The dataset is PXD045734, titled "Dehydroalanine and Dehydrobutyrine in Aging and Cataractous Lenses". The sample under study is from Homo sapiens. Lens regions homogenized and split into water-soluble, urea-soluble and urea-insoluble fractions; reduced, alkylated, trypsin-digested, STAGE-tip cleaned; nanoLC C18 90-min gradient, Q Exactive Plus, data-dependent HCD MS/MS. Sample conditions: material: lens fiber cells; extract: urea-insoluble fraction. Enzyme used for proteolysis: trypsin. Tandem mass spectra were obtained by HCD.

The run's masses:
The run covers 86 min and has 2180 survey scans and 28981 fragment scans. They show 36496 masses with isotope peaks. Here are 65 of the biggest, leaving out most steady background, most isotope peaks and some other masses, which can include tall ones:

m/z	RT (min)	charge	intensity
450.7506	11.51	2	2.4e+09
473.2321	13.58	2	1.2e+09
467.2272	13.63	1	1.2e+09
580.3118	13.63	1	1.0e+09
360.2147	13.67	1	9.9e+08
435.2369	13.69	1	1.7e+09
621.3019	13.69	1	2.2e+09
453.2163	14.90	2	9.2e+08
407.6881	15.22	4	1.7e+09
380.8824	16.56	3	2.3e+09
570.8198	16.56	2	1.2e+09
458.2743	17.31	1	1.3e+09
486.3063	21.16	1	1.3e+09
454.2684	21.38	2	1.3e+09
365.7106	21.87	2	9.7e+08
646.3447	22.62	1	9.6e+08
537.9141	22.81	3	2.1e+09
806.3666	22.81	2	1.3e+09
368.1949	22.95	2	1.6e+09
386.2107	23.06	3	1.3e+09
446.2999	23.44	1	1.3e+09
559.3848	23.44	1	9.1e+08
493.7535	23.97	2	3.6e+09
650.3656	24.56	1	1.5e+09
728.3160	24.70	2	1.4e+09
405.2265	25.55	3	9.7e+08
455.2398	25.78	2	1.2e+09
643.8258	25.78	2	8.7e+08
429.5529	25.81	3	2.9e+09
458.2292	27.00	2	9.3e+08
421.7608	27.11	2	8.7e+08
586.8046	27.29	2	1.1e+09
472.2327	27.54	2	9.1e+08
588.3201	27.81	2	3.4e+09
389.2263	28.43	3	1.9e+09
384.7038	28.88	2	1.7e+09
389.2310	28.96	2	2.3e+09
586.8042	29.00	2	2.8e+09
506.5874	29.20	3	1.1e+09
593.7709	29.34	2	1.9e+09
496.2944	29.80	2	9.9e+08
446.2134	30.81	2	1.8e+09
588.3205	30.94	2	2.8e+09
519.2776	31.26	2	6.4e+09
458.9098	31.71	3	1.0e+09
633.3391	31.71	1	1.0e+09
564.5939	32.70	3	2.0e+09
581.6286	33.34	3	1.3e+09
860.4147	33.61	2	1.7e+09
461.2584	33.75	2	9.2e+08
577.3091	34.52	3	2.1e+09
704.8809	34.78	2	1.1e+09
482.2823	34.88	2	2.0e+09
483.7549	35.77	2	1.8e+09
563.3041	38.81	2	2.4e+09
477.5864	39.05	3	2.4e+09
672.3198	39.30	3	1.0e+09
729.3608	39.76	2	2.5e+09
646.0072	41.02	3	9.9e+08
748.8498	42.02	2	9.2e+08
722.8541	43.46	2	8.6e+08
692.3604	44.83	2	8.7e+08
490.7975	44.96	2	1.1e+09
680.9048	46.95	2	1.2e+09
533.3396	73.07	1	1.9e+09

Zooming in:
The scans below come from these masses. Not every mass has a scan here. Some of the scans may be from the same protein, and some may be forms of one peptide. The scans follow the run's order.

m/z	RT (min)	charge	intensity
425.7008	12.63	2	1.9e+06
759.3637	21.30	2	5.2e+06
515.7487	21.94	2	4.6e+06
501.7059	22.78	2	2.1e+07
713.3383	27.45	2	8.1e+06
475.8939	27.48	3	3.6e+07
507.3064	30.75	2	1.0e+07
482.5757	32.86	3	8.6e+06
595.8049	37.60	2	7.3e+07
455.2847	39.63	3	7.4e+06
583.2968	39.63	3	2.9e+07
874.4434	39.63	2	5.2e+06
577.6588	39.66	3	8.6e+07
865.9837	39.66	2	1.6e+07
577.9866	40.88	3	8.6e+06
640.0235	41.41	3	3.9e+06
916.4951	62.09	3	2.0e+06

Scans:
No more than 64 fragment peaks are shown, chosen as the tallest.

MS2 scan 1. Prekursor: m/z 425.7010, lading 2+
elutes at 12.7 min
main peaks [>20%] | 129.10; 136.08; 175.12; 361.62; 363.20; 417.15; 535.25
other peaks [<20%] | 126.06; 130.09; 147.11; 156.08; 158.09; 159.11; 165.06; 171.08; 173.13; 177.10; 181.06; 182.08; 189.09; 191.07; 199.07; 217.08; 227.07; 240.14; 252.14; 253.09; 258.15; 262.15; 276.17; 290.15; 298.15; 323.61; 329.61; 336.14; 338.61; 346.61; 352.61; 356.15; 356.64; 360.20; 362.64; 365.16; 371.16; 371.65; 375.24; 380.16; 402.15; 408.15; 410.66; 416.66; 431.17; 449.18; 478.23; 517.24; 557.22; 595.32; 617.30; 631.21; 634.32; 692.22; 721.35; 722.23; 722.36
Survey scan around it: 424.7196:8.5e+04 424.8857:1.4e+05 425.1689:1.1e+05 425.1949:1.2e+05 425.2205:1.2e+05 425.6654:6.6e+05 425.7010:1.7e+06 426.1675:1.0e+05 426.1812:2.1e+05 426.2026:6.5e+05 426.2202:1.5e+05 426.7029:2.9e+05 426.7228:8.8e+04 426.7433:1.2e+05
Interpreted peaks: y1 at 175.12 | y2 at 276.17 | y3 at 363.20 | y4 at 478.23 | y5 at 535.25 | y6 at 634.32 | y7 at 721.35 | b2 at 217.08 | y1-NH3 at 158.09 | y5-H2O at 517.24 | b2-H2O at 199.07 | b3-H2O at 298.15 | a2 at 189.09
Top hit: ESVGN(deam)STR (high, 99%)
From: Serine/threonine-protein phosphatase 2A activator (PTPA, Q15257)

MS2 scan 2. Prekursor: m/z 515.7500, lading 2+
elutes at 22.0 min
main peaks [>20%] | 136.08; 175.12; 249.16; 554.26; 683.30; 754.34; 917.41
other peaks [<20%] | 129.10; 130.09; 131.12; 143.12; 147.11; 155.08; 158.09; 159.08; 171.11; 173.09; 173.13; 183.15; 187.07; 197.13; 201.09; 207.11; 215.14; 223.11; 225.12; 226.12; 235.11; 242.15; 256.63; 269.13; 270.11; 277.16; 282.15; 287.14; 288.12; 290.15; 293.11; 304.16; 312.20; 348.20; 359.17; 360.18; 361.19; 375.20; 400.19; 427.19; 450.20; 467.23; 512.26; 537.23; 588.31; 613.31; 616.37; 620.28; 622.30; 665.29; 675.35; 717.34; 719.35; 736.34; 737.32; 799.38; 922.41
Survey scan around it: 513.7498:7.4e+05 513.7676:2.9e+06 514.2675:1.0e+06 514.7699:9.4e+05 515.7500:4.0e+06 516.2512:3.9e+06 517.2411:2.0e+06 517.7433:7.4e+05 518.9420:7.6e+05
Interpreted peaks: y1 at 175.12 | y2 at 304.16 | y3 at 467.23 | y4 at 554.26 | y5 at 683.30 | y6 at 754.34 | y7 at 917.41 | b2 at 277.16 | b3 at 348.20 | y1-NH3 at 158.09 | y2-NH3 at 287.14 | y3-NH3 at 450.20 | y4-NH3 at 537.23 | y5-H2O at 665.29 | y6-H2O at 736.34 | y6-NH3 at 737.32 | a2 at 249.16 | AE-CO internal at 173.09 | AE internal at 201.09 | YA-CO internal at 207.11 | YA internal at 235.11 | AES-H2O internal at 270.11 | AES internal at 288.12 | YE internal at 293.11 | imm Y at 136.08
Top hit: LYAESYER (high, 99%)
From: Phosphoglucomutase-like protein 5 (PGM5, Q15124)

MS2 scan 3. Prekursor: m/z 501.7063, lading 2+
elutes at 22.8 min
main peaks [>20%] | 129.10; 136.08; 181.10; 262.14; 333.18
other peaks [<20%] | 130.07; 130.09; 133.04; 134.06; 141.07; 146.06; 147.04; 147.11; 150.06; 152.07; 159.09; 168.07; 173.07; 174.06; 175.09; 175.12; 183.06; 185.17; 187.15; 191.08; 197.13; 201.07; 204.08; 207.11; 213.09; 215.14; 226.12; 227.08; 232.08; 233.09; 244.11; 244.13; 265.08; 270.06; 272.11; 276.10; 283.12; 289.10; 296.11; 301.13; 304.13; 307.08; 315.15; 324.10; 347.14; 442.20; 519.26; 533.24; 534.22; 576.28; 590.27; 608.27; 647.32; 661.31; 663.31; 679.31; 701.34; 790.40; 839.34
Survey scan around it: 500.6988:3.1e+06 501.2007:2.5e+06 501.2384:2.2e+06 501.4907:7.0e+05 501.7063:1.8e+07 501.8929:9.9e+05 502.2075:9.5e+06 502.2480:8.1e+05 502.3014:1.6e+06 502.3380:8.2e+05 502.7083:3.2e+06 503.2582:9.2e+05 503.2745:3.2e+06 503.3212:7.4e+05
Interpreted peaks: y1 at 147.11 | y2 at 262.14 | y3 at 333.18 | y5 at 608.27 | y6 at 679.31 | y7 at 839.34 | b2 at 324.10 | y1-H2O at 129.10 | y1-NH3 at 130.09 | y2-H2O at 244.13 | y4-H2O at 533.24 | y4-NH3 at 534.22 | a2 at 296.11 | C(cam)A-CO internal at 204.08 | C(cam)A internal at 232.08 | GW(diox) internal at 276.10 | C(cam)AG internal at 289.10 | AGW(diox) internal at 347.14 | imm C(cam) at 133.04 | imm Y at 136.08 | imm W at 159.09
Top hit: YC(cam)AGW(diox)ADK (medium, 70%)
From: Aldehyde dehydrogenase 1A1 (ALDH1A1, P00352), if the peptide is right

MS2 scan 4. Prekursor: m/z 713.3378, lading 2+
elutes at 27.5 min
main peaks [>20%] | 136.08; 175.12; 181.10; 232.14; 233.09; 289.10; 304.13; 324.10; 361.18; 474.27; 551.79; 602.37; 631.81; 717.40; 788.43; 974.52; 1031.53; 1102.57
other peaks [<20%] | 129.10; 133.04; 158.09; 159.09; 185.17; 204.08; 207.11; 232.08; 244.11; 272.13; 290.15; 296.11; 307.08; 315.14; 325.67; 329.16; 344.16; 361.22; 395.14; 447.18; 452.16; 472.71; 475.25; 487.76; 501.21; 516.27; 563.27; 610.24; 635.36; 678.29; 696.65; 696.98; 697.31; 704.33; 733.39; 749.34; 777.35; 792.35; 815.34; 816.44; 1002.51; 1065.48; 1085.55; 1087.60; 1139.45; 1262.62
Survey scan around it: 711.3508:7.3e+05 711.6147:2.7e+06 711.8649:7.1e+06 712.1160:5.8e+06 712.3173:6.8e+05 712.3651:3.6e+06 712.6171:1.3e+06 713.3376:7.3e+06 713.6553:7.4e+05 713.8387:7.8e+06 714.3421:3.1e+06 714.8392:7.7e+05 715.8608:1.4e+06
Interpreted peaks: y1 at 175.12 | y2 at 232.14 | y3 at 361.18 | y4 at 474.27 | y5 at 602.37 | y6 at 717.40 | y7 at 788.43 | y8 at 974.52 | y8++ at 487.76 | y9 at 1031.53 | y9++ at 516.27 | y10 at 1102.57 | y10++ at 551.79 | y11++ at 631.81 | b2 at 324.10 | b3 at 395.14 | b4 at 452.16 | b9 at 1065.48 | y1-NH3 at 158.09 | y3-NH3 at 344.16 | y10-NH3 at 1085.55 | a2 at 296.11 | precursor-H2O++ at 704.33 | C(cam)A-CO internal at 204.08 | C(cam)A internal at 232.08 | GW internal at 244.11 | C(cam)AG internal at 289.10 | imm C(cam) at 133.04 | imm Y at 136.08 | imm W at 159.09
Top hit: YC(cam)AGWADKIQ(deam)GR (high, 99%)
From: Aldehyde dehydrogenase 1A1 (ALDH1A1, P00352)

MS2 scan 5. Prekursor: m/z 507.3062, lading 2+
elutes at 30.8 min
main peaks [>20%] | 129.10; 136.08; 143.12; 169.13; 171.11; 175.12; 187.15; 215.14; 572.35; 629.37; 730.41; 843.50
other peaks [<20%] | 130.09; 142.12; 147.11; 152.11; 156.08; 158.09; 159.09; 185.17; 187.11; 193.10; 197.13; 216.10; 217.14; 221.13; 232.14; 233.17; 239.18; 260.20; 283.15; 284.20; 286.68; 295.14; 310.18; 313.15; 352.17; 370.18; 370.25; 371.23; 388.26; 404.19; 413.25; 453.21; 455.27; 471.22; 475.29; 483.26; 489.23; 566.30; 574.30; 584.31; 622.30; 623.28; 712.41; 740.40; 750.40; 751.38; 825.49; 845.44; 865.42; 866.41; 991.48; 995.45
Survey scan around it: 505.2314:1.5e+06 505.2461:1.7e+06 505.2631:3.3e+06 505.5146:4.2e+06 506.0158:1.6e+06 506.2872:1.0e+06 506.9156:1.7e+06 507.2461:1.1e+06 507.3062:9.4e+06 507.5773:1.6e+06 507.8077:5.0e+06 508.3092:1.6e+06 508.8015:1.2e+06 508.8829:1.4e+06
Interpreted peaks: y1 at 147.11 | y2 at 260.20 | y3 at 388.26 | y4 at 475.29 | y5 at 572.35 | y5++ at 286.68 | y6 at 629.37 | y7 at 730.41 | y8 at 843.50 | b2 at 171.11 | b3 at 284.20 | y1-H2O at 129.10 | y1-NH3 at 130.09 | y3-H2O at 370.25 | y3-NH3 at 371.23 | y8-H2O at 825.49 | y8-H2O++ at 413.25 | a2 at 143.12 | LT-CO internal at 187.15 | LT-H2O internal at 197.13 | LT internal at 215.14 | SQ internal at 216.10 | PSQ-H2O internal at 295.14 | PSQ internal at 313.15 | GPSQ internal at 370.18
Top hit: GLLTGPSQLK (high, 99%)
From: Phosphoglucomutase-like protein 5 (PGM5, Q15124)

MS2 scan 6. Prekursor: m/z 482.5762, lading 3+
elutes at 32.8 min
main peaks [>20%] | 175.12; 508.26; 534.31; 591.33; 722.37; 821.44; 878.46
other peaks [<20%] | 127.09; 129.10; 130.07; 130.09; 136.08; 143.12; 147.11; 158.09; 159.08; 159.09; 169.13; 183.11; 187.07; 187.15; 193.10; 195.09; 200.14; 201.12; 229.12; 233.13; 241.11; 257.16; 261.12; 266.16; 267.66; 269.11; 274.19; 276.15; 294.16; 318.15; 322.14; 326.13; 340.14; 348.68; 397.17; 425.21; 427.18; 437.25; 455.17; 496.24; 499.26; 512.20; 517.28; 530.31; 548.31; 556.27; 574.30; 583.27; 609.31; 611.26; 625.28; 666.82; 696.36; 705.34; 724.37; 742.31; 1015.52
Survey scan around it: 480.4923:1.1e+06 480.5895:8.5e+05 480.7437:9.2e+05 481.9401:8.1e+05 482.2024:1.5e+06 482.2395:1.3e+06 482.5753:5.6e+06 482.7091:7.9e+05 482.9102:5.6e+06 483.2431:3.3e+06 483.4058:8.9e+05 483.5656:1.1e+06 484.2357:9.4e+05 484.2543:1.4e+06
Interpreted peaks: y1 at 175.12 | y2 at 274.19 | y3 at 437.25 | y4 at 534.31 | y4++ at 267.66 | y5 at 591.33 | y6 at 722.37 | y7 at 821.44 | y8 at 878.46 | y9 at 1015.52 | y9++ at 508.26 | y11++ at 609.31 | y12++ at 666.82 | b2 at 229.12 | b6 at 625.28 | y1-NH3 at 158.09 | y2-NH3 at 257.16 | y4-NH3 at 517.28 | y5-NH3 at 574.30 | y6-NH3 at 705.34 | b10-H2O++ at 496.24 | a2 at 201.12 | DA-CO internal at 159.08 | DA internal at 187.07 | HG internal at 195.09 | PY-CO internal at 233.13 | MH-CO internal at 241.11 | PY internal at 261.12 | MH internal at 269.11 | HGV internal at 294.16 | GPY internal at 318.15 | MHG internal at 326.13 | AMH internal at 340.14 | AMHG internal at 397.17 | DAMH internal at 455.17 | imm Y at 136.08
Top hit: IDAMHGVMGPYVR (high, 99%)
From: Phosphoglucomutase-like protein 5 (PGM5, Q15124)

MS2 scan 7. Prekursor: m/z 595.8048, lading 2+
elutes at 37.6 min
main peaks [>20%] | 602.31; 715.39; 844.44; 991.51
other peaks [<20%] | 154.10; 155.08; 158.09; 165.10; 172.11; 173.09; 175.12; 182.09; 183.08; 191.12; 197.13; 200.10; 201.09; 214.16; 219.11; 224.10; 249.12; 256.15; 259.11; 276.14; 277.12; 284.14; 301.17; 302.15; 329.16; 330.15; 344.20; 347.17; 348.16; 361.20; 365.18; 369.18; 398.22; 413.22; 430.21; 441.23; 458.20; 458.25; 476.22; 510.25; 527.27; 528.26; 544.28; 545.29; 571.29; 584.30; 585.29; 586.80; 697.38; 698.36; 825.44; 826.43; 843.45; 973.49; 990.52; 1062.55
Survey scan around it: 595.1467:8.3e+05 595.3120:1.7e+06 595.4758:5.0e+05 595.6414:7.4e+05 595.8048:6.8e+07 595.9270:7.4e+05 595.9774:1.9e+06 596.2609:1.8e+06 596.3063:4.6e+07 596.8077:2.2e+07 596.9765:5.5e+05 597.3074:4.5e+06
Interpreted peaks: y1 at 175.12 | y2 at 361.20 | y3 at 458.25 | y4 at 545.29 | y5 at 602.31 | y6 at 715.39 | y7 at 844.44 | y8 at 991.51 | y9 at 1062.55 | b2 at 200.10 | b3 at 347.17 | b4 at 476.22 | y1-NH3 at 158.09 | y3-NH3 at 441.23 | y4-NH3 at 528.26 | y5-H2O at 584.30 | y5-NH3 at 585.29 | y6-H2O at 697.38 | y6-NH3 at 698.36 | y7-H2O at 826.43 | y8-H2O at 973.49 | b2-H2O at 182.09 | b2-NH3 at 183.08 | b3-H2O at 329.16 | b3-NH3 at 330.15 | b4-H2O at 458.20 | b5-H2O at 571.29 | a2 at 172.11 | precursor-H2O++ at 586.80 | AF-CO internal at 191.12 | AF internal at 219.11 | FQ(deam)-CO internal at 249.12 | PW-CO internal at 256.15 | FQ(deam) internal at 277.12 | PW internal at 284.14 | AFQ(deam) internal at 348.16
Top hit: QAFQ(deam)IGSPWR (medium, 70%) / Q(deam)AFQIGSPWR (very low, 25%)
The peaks do not settle the modification site.
From: Aldehyde dehydrogenase 1A1 (ALDH1A1, P00352)

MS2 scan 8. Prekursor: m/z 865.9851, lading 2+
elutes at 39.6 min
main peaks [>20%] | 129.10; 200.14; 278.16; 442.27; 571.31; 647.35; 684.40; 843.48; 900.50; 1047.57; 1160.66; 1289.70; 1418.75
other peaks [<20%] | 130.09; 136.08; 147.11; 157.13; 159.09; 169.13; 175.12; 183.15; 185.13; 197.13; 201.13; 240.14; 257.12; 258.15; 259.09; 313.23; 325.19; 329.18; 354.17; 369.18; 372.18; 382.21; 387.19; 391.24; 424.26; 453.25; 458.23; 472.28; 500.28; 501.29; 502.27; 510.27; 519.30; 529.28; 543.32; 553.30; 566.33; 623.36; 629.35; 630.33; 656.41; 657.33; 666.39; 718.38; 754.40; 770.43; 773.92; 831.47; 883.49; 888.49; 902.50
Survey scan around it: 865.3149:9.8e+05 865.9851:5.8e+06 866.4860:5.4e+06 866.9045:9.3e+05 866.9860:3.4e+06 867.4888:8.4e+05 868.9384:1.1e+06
Interpreted peaks: y1 at 147.11 | y2 at 278.16 | y3 at 391.24 | y4 at 519.30 | y5 at 647.35 | y7 at 843.48 | y8 at 900.50 | y9 at 1047.57 | y10 at 1160.66 | y11 at 1289.70 | y12 at 1418.75 | y13++ at 773.92 | b2 at 185.13 | b3 at 313.23 | b4 at 442.27 | b5 at 571.31 | b6 at 684.40 | b7 at 831.47 | b8 at 888.49 | y1-H2O at 129.10 | y1-NH3 at 130.09 | y4-H2O at 501.29 | y4-NH3 at 502.27 | y5-NH3 at 630.33 | b4-H2O at 424.26 | b5-H2O at 553.30 | b6-H2O at 666.39 | a2 at 157.13 | a5 at 543.32 | a6 at 656.41 | PV-CO internal at 169.13 | PV internal at 197.13 | AK internal at 200.14 | KE-H2O internal at 240.14 | QQ internal at 257.12 | KE internal at 258.15 | EE internal at 259.09 | PVQ internal at 325.19 | AKE internal at 329.18 | EEI-H2O internal at 354.17 | KEE-H2O internal at 369.18 | EEI internal at 372.18 | GPVQ internal at 382.21 | KEE internal at 387.19 | PVQQ internal at 453.25 | AKEE internal at 458.23 | KEEI internal at 500.28 | PVQQI internal at 566.33
Top hit: IAKEEIFGPVQQIMK (high, 99%)
From: Aldehyde dehydrogenase 1A1 (ALDH1A1, P00352)

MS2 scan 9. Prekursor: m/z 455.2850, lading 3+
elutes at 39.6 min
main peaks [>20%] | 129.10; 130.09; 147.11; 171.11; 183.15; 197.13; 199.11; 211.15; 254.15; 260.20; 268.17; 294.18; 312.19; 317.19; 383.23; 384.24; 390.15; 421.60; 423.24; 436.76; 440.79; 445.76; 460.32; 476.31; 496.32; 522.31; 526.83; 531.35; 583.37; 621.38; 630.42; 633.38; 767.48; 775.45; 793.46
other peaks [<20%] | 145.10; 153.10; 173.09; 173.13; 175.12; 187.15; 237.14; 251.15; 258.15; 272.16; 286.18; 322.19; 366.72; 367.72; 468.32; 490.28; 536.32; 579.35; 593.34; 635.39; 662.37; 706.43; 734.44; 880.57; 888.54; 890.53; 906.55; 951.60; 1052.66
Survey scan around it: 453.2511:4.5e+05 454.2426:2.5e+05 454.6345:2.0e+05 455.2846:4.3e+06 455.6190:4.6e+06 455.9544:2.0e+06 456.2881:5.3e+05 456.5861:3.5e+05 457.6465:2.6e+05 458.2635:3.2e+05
Interpreted peaks: y1 at 147.11 | y2 at 260.20 | y3++ at 187.15 | y4 at 460.32 | y5 at 531.35 | y6 at 630.42 | y7 at 767.48 | y7++ at 384.24 | y8 at 880.57 | y8++ at 440.79 | y9 at 951.60 | y9++ at 476.31 | y10 at 1052.66 | y10++ at 526.83 | y11++ at 583.37 | y12+++ at 421.60 | b2 at 199.11 | b3 at 312.19 | b7++ at 367.72 | y1-H2O at 129.10 | y1-NH3 at 130.09 | b3-H2O at 294.18 | b6-H2O at 579.35 | a2 at 171.11 | TA-CO internal at 145.10 | TA internal at 173.09 | PL-CO internal at 183.15 | PL internal at 211.15 | HV internal at 237.14 | LH internal at 251.15 | ASL-H2O internal at 254.15 | VAS internal at 258.15 | LTA-H2O internal at 268.17 | ASL internal at 272.16 | LTA internal at 286.18 | ALH internal at 322.19 | PLTA internal at 383.23 | TALH internal at 423.24 | PLTALH internal at 633.38
Top hit: TPLTALHVASLIK (high, 99%)
From: Aldehyde dehydrogenase 1A1 (ALDH1A1, P00352)

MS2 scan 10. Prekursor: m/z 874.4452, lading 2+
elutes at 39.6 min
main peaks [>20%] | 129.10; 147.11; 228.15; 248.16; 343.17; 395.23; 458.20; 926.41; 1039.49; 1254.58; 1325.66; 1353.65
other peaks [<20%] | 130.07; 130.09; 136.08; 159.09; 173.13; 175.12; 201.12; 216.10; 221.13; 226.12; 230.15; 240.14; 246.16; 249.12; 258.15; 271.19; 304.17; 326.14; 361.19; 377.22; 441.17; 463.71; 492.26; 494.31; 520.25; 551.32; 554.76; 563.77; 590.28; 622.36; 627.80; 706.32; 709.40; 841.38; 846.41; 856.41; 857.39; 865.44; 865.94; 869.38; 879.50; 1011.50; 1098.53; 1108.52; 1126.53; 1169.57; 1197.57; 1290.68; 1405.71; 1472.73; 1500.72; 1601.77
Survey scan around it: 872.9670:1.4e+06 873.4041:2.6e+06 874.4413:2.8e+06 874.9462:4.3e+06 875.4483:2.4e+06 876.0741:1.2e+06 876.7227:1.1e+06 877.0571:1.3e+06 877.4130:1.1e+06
Interpreted peaks: y1 at 147.11 | y2 at 248.16 | y3 at 395.23 | y4 at 494.31 | y5 at 551.32 | y6 at 622.36 | y7 at 709.40 | y9 at 879.50 | y12 at 1290.68 | y13 at 1405.71 | b2 at 228.15 | b3 at 343.17 | b4 at 458.20 | b6 at 706.32 | b7 at 869.38 | b8 at 926.41 | b8++ at 463.71 | b9 at 1039.49 | b9++ at 520.25 | b10 at 1126.53 | b10++ at 563.77 | b11 at 1197.57 | b12 at 1254.58 | b12++ at 627.80 | b13 at 1353.65 | b14 at 1500.72 | b15 at 1601.77 | y1-H2O at 129.10 | y1-NH3 at 130.09 | y2-H2O at 230.15 | y3-H2O at 377.22 | b4-NH3 at 441.17 | b10-H2O at 1108.52 | b10-H2O++ at 554.76 | b11-H2O++ at 590.28 | a9 at 1011.50 | a10 at 1098.53 | a11 at 1169.57 | a13 at 1325.66 | a14 at 1472.73 | precursor-H2O++ at 865.44 | LS-CO internal at 173.13 | LS internal at 201.12 | SAG internal at 216.10 | TF-CO internal at 221.13 | GLS-H2O internal at 240.14 | TF internal at 249.12 | GLS internal at 258.15 | GVF internal at 304.17 | imm Y at 136.08 | precursor-H2O++ 13C at 865.94
Top hit: RAN(deam)N(deam)TFYGLSAGVFTK (high, 99%)
From: Aldehyde dehydrogenase 1A1 (ALDH1A1, P00352)

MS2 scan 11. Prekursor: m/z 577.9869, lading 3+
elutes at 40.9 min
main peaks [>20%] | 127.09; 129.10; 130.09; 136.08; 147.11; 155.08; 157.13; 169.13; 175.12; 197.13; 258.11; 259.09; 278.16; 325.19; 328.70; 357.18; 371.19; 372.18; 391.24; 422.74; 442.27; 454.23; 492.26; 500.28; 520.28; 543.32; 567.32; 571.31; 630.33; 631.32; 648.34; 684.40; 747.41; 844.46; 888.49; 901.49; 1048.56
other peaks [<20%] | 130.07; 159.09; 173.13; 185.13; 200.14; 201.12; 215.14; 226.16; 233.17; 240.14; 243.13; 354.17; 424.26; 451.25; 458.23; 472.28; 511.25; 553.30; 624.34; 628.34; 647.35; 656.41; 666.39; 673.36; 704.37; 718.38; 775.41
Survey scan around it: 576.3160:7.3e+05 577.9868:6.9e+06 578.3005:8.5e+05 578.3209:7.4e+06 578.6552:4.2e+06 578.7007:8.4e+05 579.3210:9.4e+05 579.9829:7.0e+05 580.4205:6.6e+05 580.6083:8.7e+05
Relative to scan 8, this peptide measures about 0.98 Da heavier. The peaks in common include scan 8's b2, b4, b5, b6, b8, y1, y2 and y3. Shifted by that mass: scan 8's y4 to 520.28, y5 to 648.34, y7 to 844.46, y8 to 901.49, y9 to 1048.56.
Interpreted peaks: y1 at 147.11 | y2 at 278.16 | y3 at 391.24 | y4 at 520.28 | y5 at 648.34 | y6 at 747.41 | y7 at 844.46 | y7++ at 422.74 | y8 at 901.49 | y8++ at 451.25 | y9 at 1048.56 | b2 at 185.13 | b4 at 442.27 | b5 at 571.31 | b6 at 684.40 | b8 at 888.49 | y1-H2O at 129.10 | y1-NH3 at 130.09 | y5-NH3 at 631.32 | b4-H2O at 424.26 | b5-H2O at 553.30 | b6-H2O at 666.39 | a2 at 157.13 | a5 at 543.32 | GP-CO internal at 127.09 | GP internal at 155.08 | PV-CO internal at 169.13 | PV internal at 197.13 | AK internal at 200.14 | EI-CO internal at 215.14 | EI internal at 243.13 | QQ(deam) internal at 258.11 | EE internal at 259.09 | PVQ internal at 325.19 | EEI-H2O internal at 354.17 | VQQ(deam) internal at 357.18 | QQ(deam)I internal at 371.19 | EEI internal at 372.18 | PVQQ(deam) internal at 454.23 | AKEE internal at 458.23 | KEEI internal at 500.28 | PVQQ(deam)I internal at 567.32
Top hit: IAKEEIFGPVQQ(deam)IMK (high, 98%)
From: Aldehyde dehydrogenase 1A1 (ALDH1A1, P00352)

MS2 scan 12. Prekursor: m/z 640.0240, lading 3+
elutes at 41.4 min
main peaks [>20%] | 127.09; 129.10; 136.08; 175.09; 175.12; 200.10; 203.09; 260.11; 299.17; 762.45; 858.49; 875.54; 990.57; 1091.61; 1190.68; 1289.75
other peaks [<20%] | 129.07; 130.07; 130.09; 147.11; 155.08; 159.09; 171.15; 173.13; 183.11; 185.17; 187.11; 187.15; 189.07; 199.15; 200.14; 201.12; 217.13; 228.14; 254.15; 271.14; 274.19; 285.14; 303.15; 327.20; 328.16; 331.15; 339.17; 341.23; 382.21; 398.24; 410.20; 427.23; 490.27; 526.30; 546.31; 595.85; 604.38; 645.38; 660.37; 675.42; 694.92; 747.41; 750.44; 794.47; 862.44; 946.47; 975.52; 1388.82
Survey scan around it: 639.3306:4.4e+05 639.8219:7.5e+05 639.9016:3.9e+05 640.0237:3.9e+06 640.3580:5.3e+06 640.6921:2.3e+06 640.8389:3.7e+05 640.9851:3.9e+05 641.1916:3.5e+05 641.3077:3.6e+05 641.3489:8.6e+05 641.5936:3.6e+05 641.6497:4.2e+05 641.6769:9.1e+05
Interpreted peaks: y1 at 147.11 | y5 at 604.38 | y6 at 675.42 | y7 at 762.45 | y8 at 875.54 | y9 at 990.57 | y10 at 1091.61 | y10++ at 546.31 | y11 at 1190.68 | y11++ at 595.85 | y12 at 1289.75 | y12++ at 645.38 | y13 at 1388.82 | y13++ at 694.92 | y15++ at 794.47 | y17++ at 858.49 | b2 at 203.09 | b3 at 260.11 | b4 at 331.15 | y1-H2O at 129.10 | y1-NH3 at 130.09 | a2 at 175.09 | a4 at 303.15 | GA internal at 129.07 | VV-CO internal at 171.15 | VT-CO internal at 173.13 | VT-H2O internal at 183.11 | MG internal at 189.07 | VV internal at 199.15 | AQ internal at 200.10 | QV-CO internal at 200.14 | VT internal at 201.12 | QV internal at 228.14 | AAQ internal at 271.14 | AQV internal at 299.17 | QVV internal at 327.20 | GAAQ internal at 328.16 | AQVV internal at 398.24
Top hit: AMGAAQVVVTDLSATRLSK (high, 99%)
From: Sorbitol dehydrogenase (SORD, Q00796)

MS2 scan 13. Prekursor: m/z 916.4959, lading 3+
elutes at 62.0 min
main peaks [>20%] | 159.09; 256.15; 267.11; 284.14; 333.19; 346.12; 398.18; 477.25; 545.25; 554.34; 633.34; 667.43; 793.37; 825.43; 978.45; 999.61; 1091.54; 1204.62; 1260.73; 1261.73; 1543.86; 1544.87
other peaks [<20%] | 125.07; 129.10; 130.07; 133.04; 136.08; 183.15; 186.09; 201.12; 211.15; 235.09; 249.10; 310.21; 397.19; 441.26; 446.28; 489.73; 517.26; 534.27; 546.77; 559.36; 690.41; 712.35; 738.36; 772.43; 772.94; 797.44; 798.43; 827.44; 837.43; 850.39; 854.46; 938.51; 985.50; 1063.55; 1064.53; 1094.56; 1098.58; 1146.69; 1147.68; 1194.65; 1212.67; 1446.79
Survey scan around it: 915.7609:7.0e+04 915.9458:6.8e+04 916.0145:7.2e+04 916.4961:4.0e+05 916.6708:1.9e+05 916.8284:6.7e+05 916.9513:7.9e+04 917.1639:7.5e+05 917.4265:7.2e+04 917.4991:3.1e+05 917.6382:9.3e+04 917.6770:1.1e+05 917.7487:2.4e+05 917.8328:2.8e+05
Interpreted peaks: y2 at 333.19 | y3 at 446.28 | y4 at 559.36 | y5 at 690.41 | y8 at 999.61 | y9 at 1146.69 | y10 at 1260.73 | y12 at 1543.86 | y12++ at 772.43 | b2 at 267.11 | b4 at 477.25 | b5 at 534.27 | b6 at 633.34 | b7 at 793.37 | b7++ at 397.19 | b8 at 850.39 | b9 at 978.45 | b9++ at 489.73 | b10 at 1091.54 | b11 at 1204.62 | y1-H2O at 129.10 | b2-H2O at 249.10 | a10 at 1063.55 | PI-CO internal at 183.15 | GQ internal at 186.09 | PI internal at 211.15 | PW-CO internal at 256.15 | PW internal at 284.14 | PLV internal at 310.21 | C(cam)GQ internal at 346.12 | PWN internal at 398.18 | PLVM internal at 441.26 | PWNF internal at 545.25 | PLVML internal at 554.34 | PLVMLI internal at 667.43 | imm C(cam) at 133.04 | imm W at 159.09 | y12++ 13C at 772.94 | y10 13C at 1261.73 | y12 13C at 1544.87
Top hit: HEPIGVC(cam)GQIIPWNFPLVMLIWK (high, 99%)
From: Aldehyde dehydrogenase 1A1 (ALDH1A1, P00352)

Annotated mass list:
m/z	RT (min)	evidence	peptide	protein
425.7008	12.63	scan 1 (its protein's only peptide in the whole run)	ESVGN(deam)STR	PTPA (rests on one peptide)
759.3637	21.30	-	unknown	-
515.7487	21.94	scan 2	LYAESYER	PGM5
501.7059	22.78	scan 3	YC(cam)AGW(diox)ADK (uncertain)	ALDH1A1, if the peptide is right
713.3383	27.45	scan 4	YC(cam)AGWADKIQ(deam)GR	ALDH1A1
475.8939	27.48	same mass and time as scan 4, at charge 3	YC(cam)AGWADKIQ(deam)GR	ALDH1A1
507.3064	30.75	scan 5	GLLTGPSQLK	PGM5
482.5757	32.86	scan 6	IDAMHGVMGPYVR	PGM5
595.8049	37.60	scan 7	QAFQ(deam)IGSPWR (site uncertain)	ALDH1A1
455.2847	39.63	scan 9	TPLTALHVASLIK	ALDH1A1
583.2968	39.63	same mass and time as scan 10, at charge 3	RAN(deam)N(deam)TFYGLSAGVFTK	ALDH1A1
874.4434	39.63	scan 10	RAN(deam)N(deam)TFYGLSAGVFTK	ALDH1A1
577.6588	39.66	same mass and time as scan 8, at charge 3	IAKEEIFGPVQQIMK	ALDH1A1
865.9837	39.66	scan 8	IAKEEIFGPVQQIMK	ALDH1A1
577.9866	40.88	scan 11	IAKEEIFGPVQQ(deam)IMK	ALDH1A1
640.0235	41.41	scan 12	AMGAAQVVVTDLSATRLSK	SORD
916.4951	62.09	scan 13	HEPIGVC(cam)GQIIPWNFPLVMLIWK	ALDH1A1

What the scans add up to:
- Scans 2, 5 and 6: 3 peptides of Phosphoglucomutase-like protein 5 (PGM5, Q15124). These scans cover residues 215-224, 227-239 and 521-528 of its 567 residues.
- Scans 4, 7, 8, 9, 10, 11 and 13: 6 peptides of Aldehyde dehydrogenase 1A1 (ALDH1A1, P00352). These scans cover residues 69-78, 132-143, 157-179, 198-210, 396-410 and 420-435 of its 501 residues. Scan 3 may belong here too.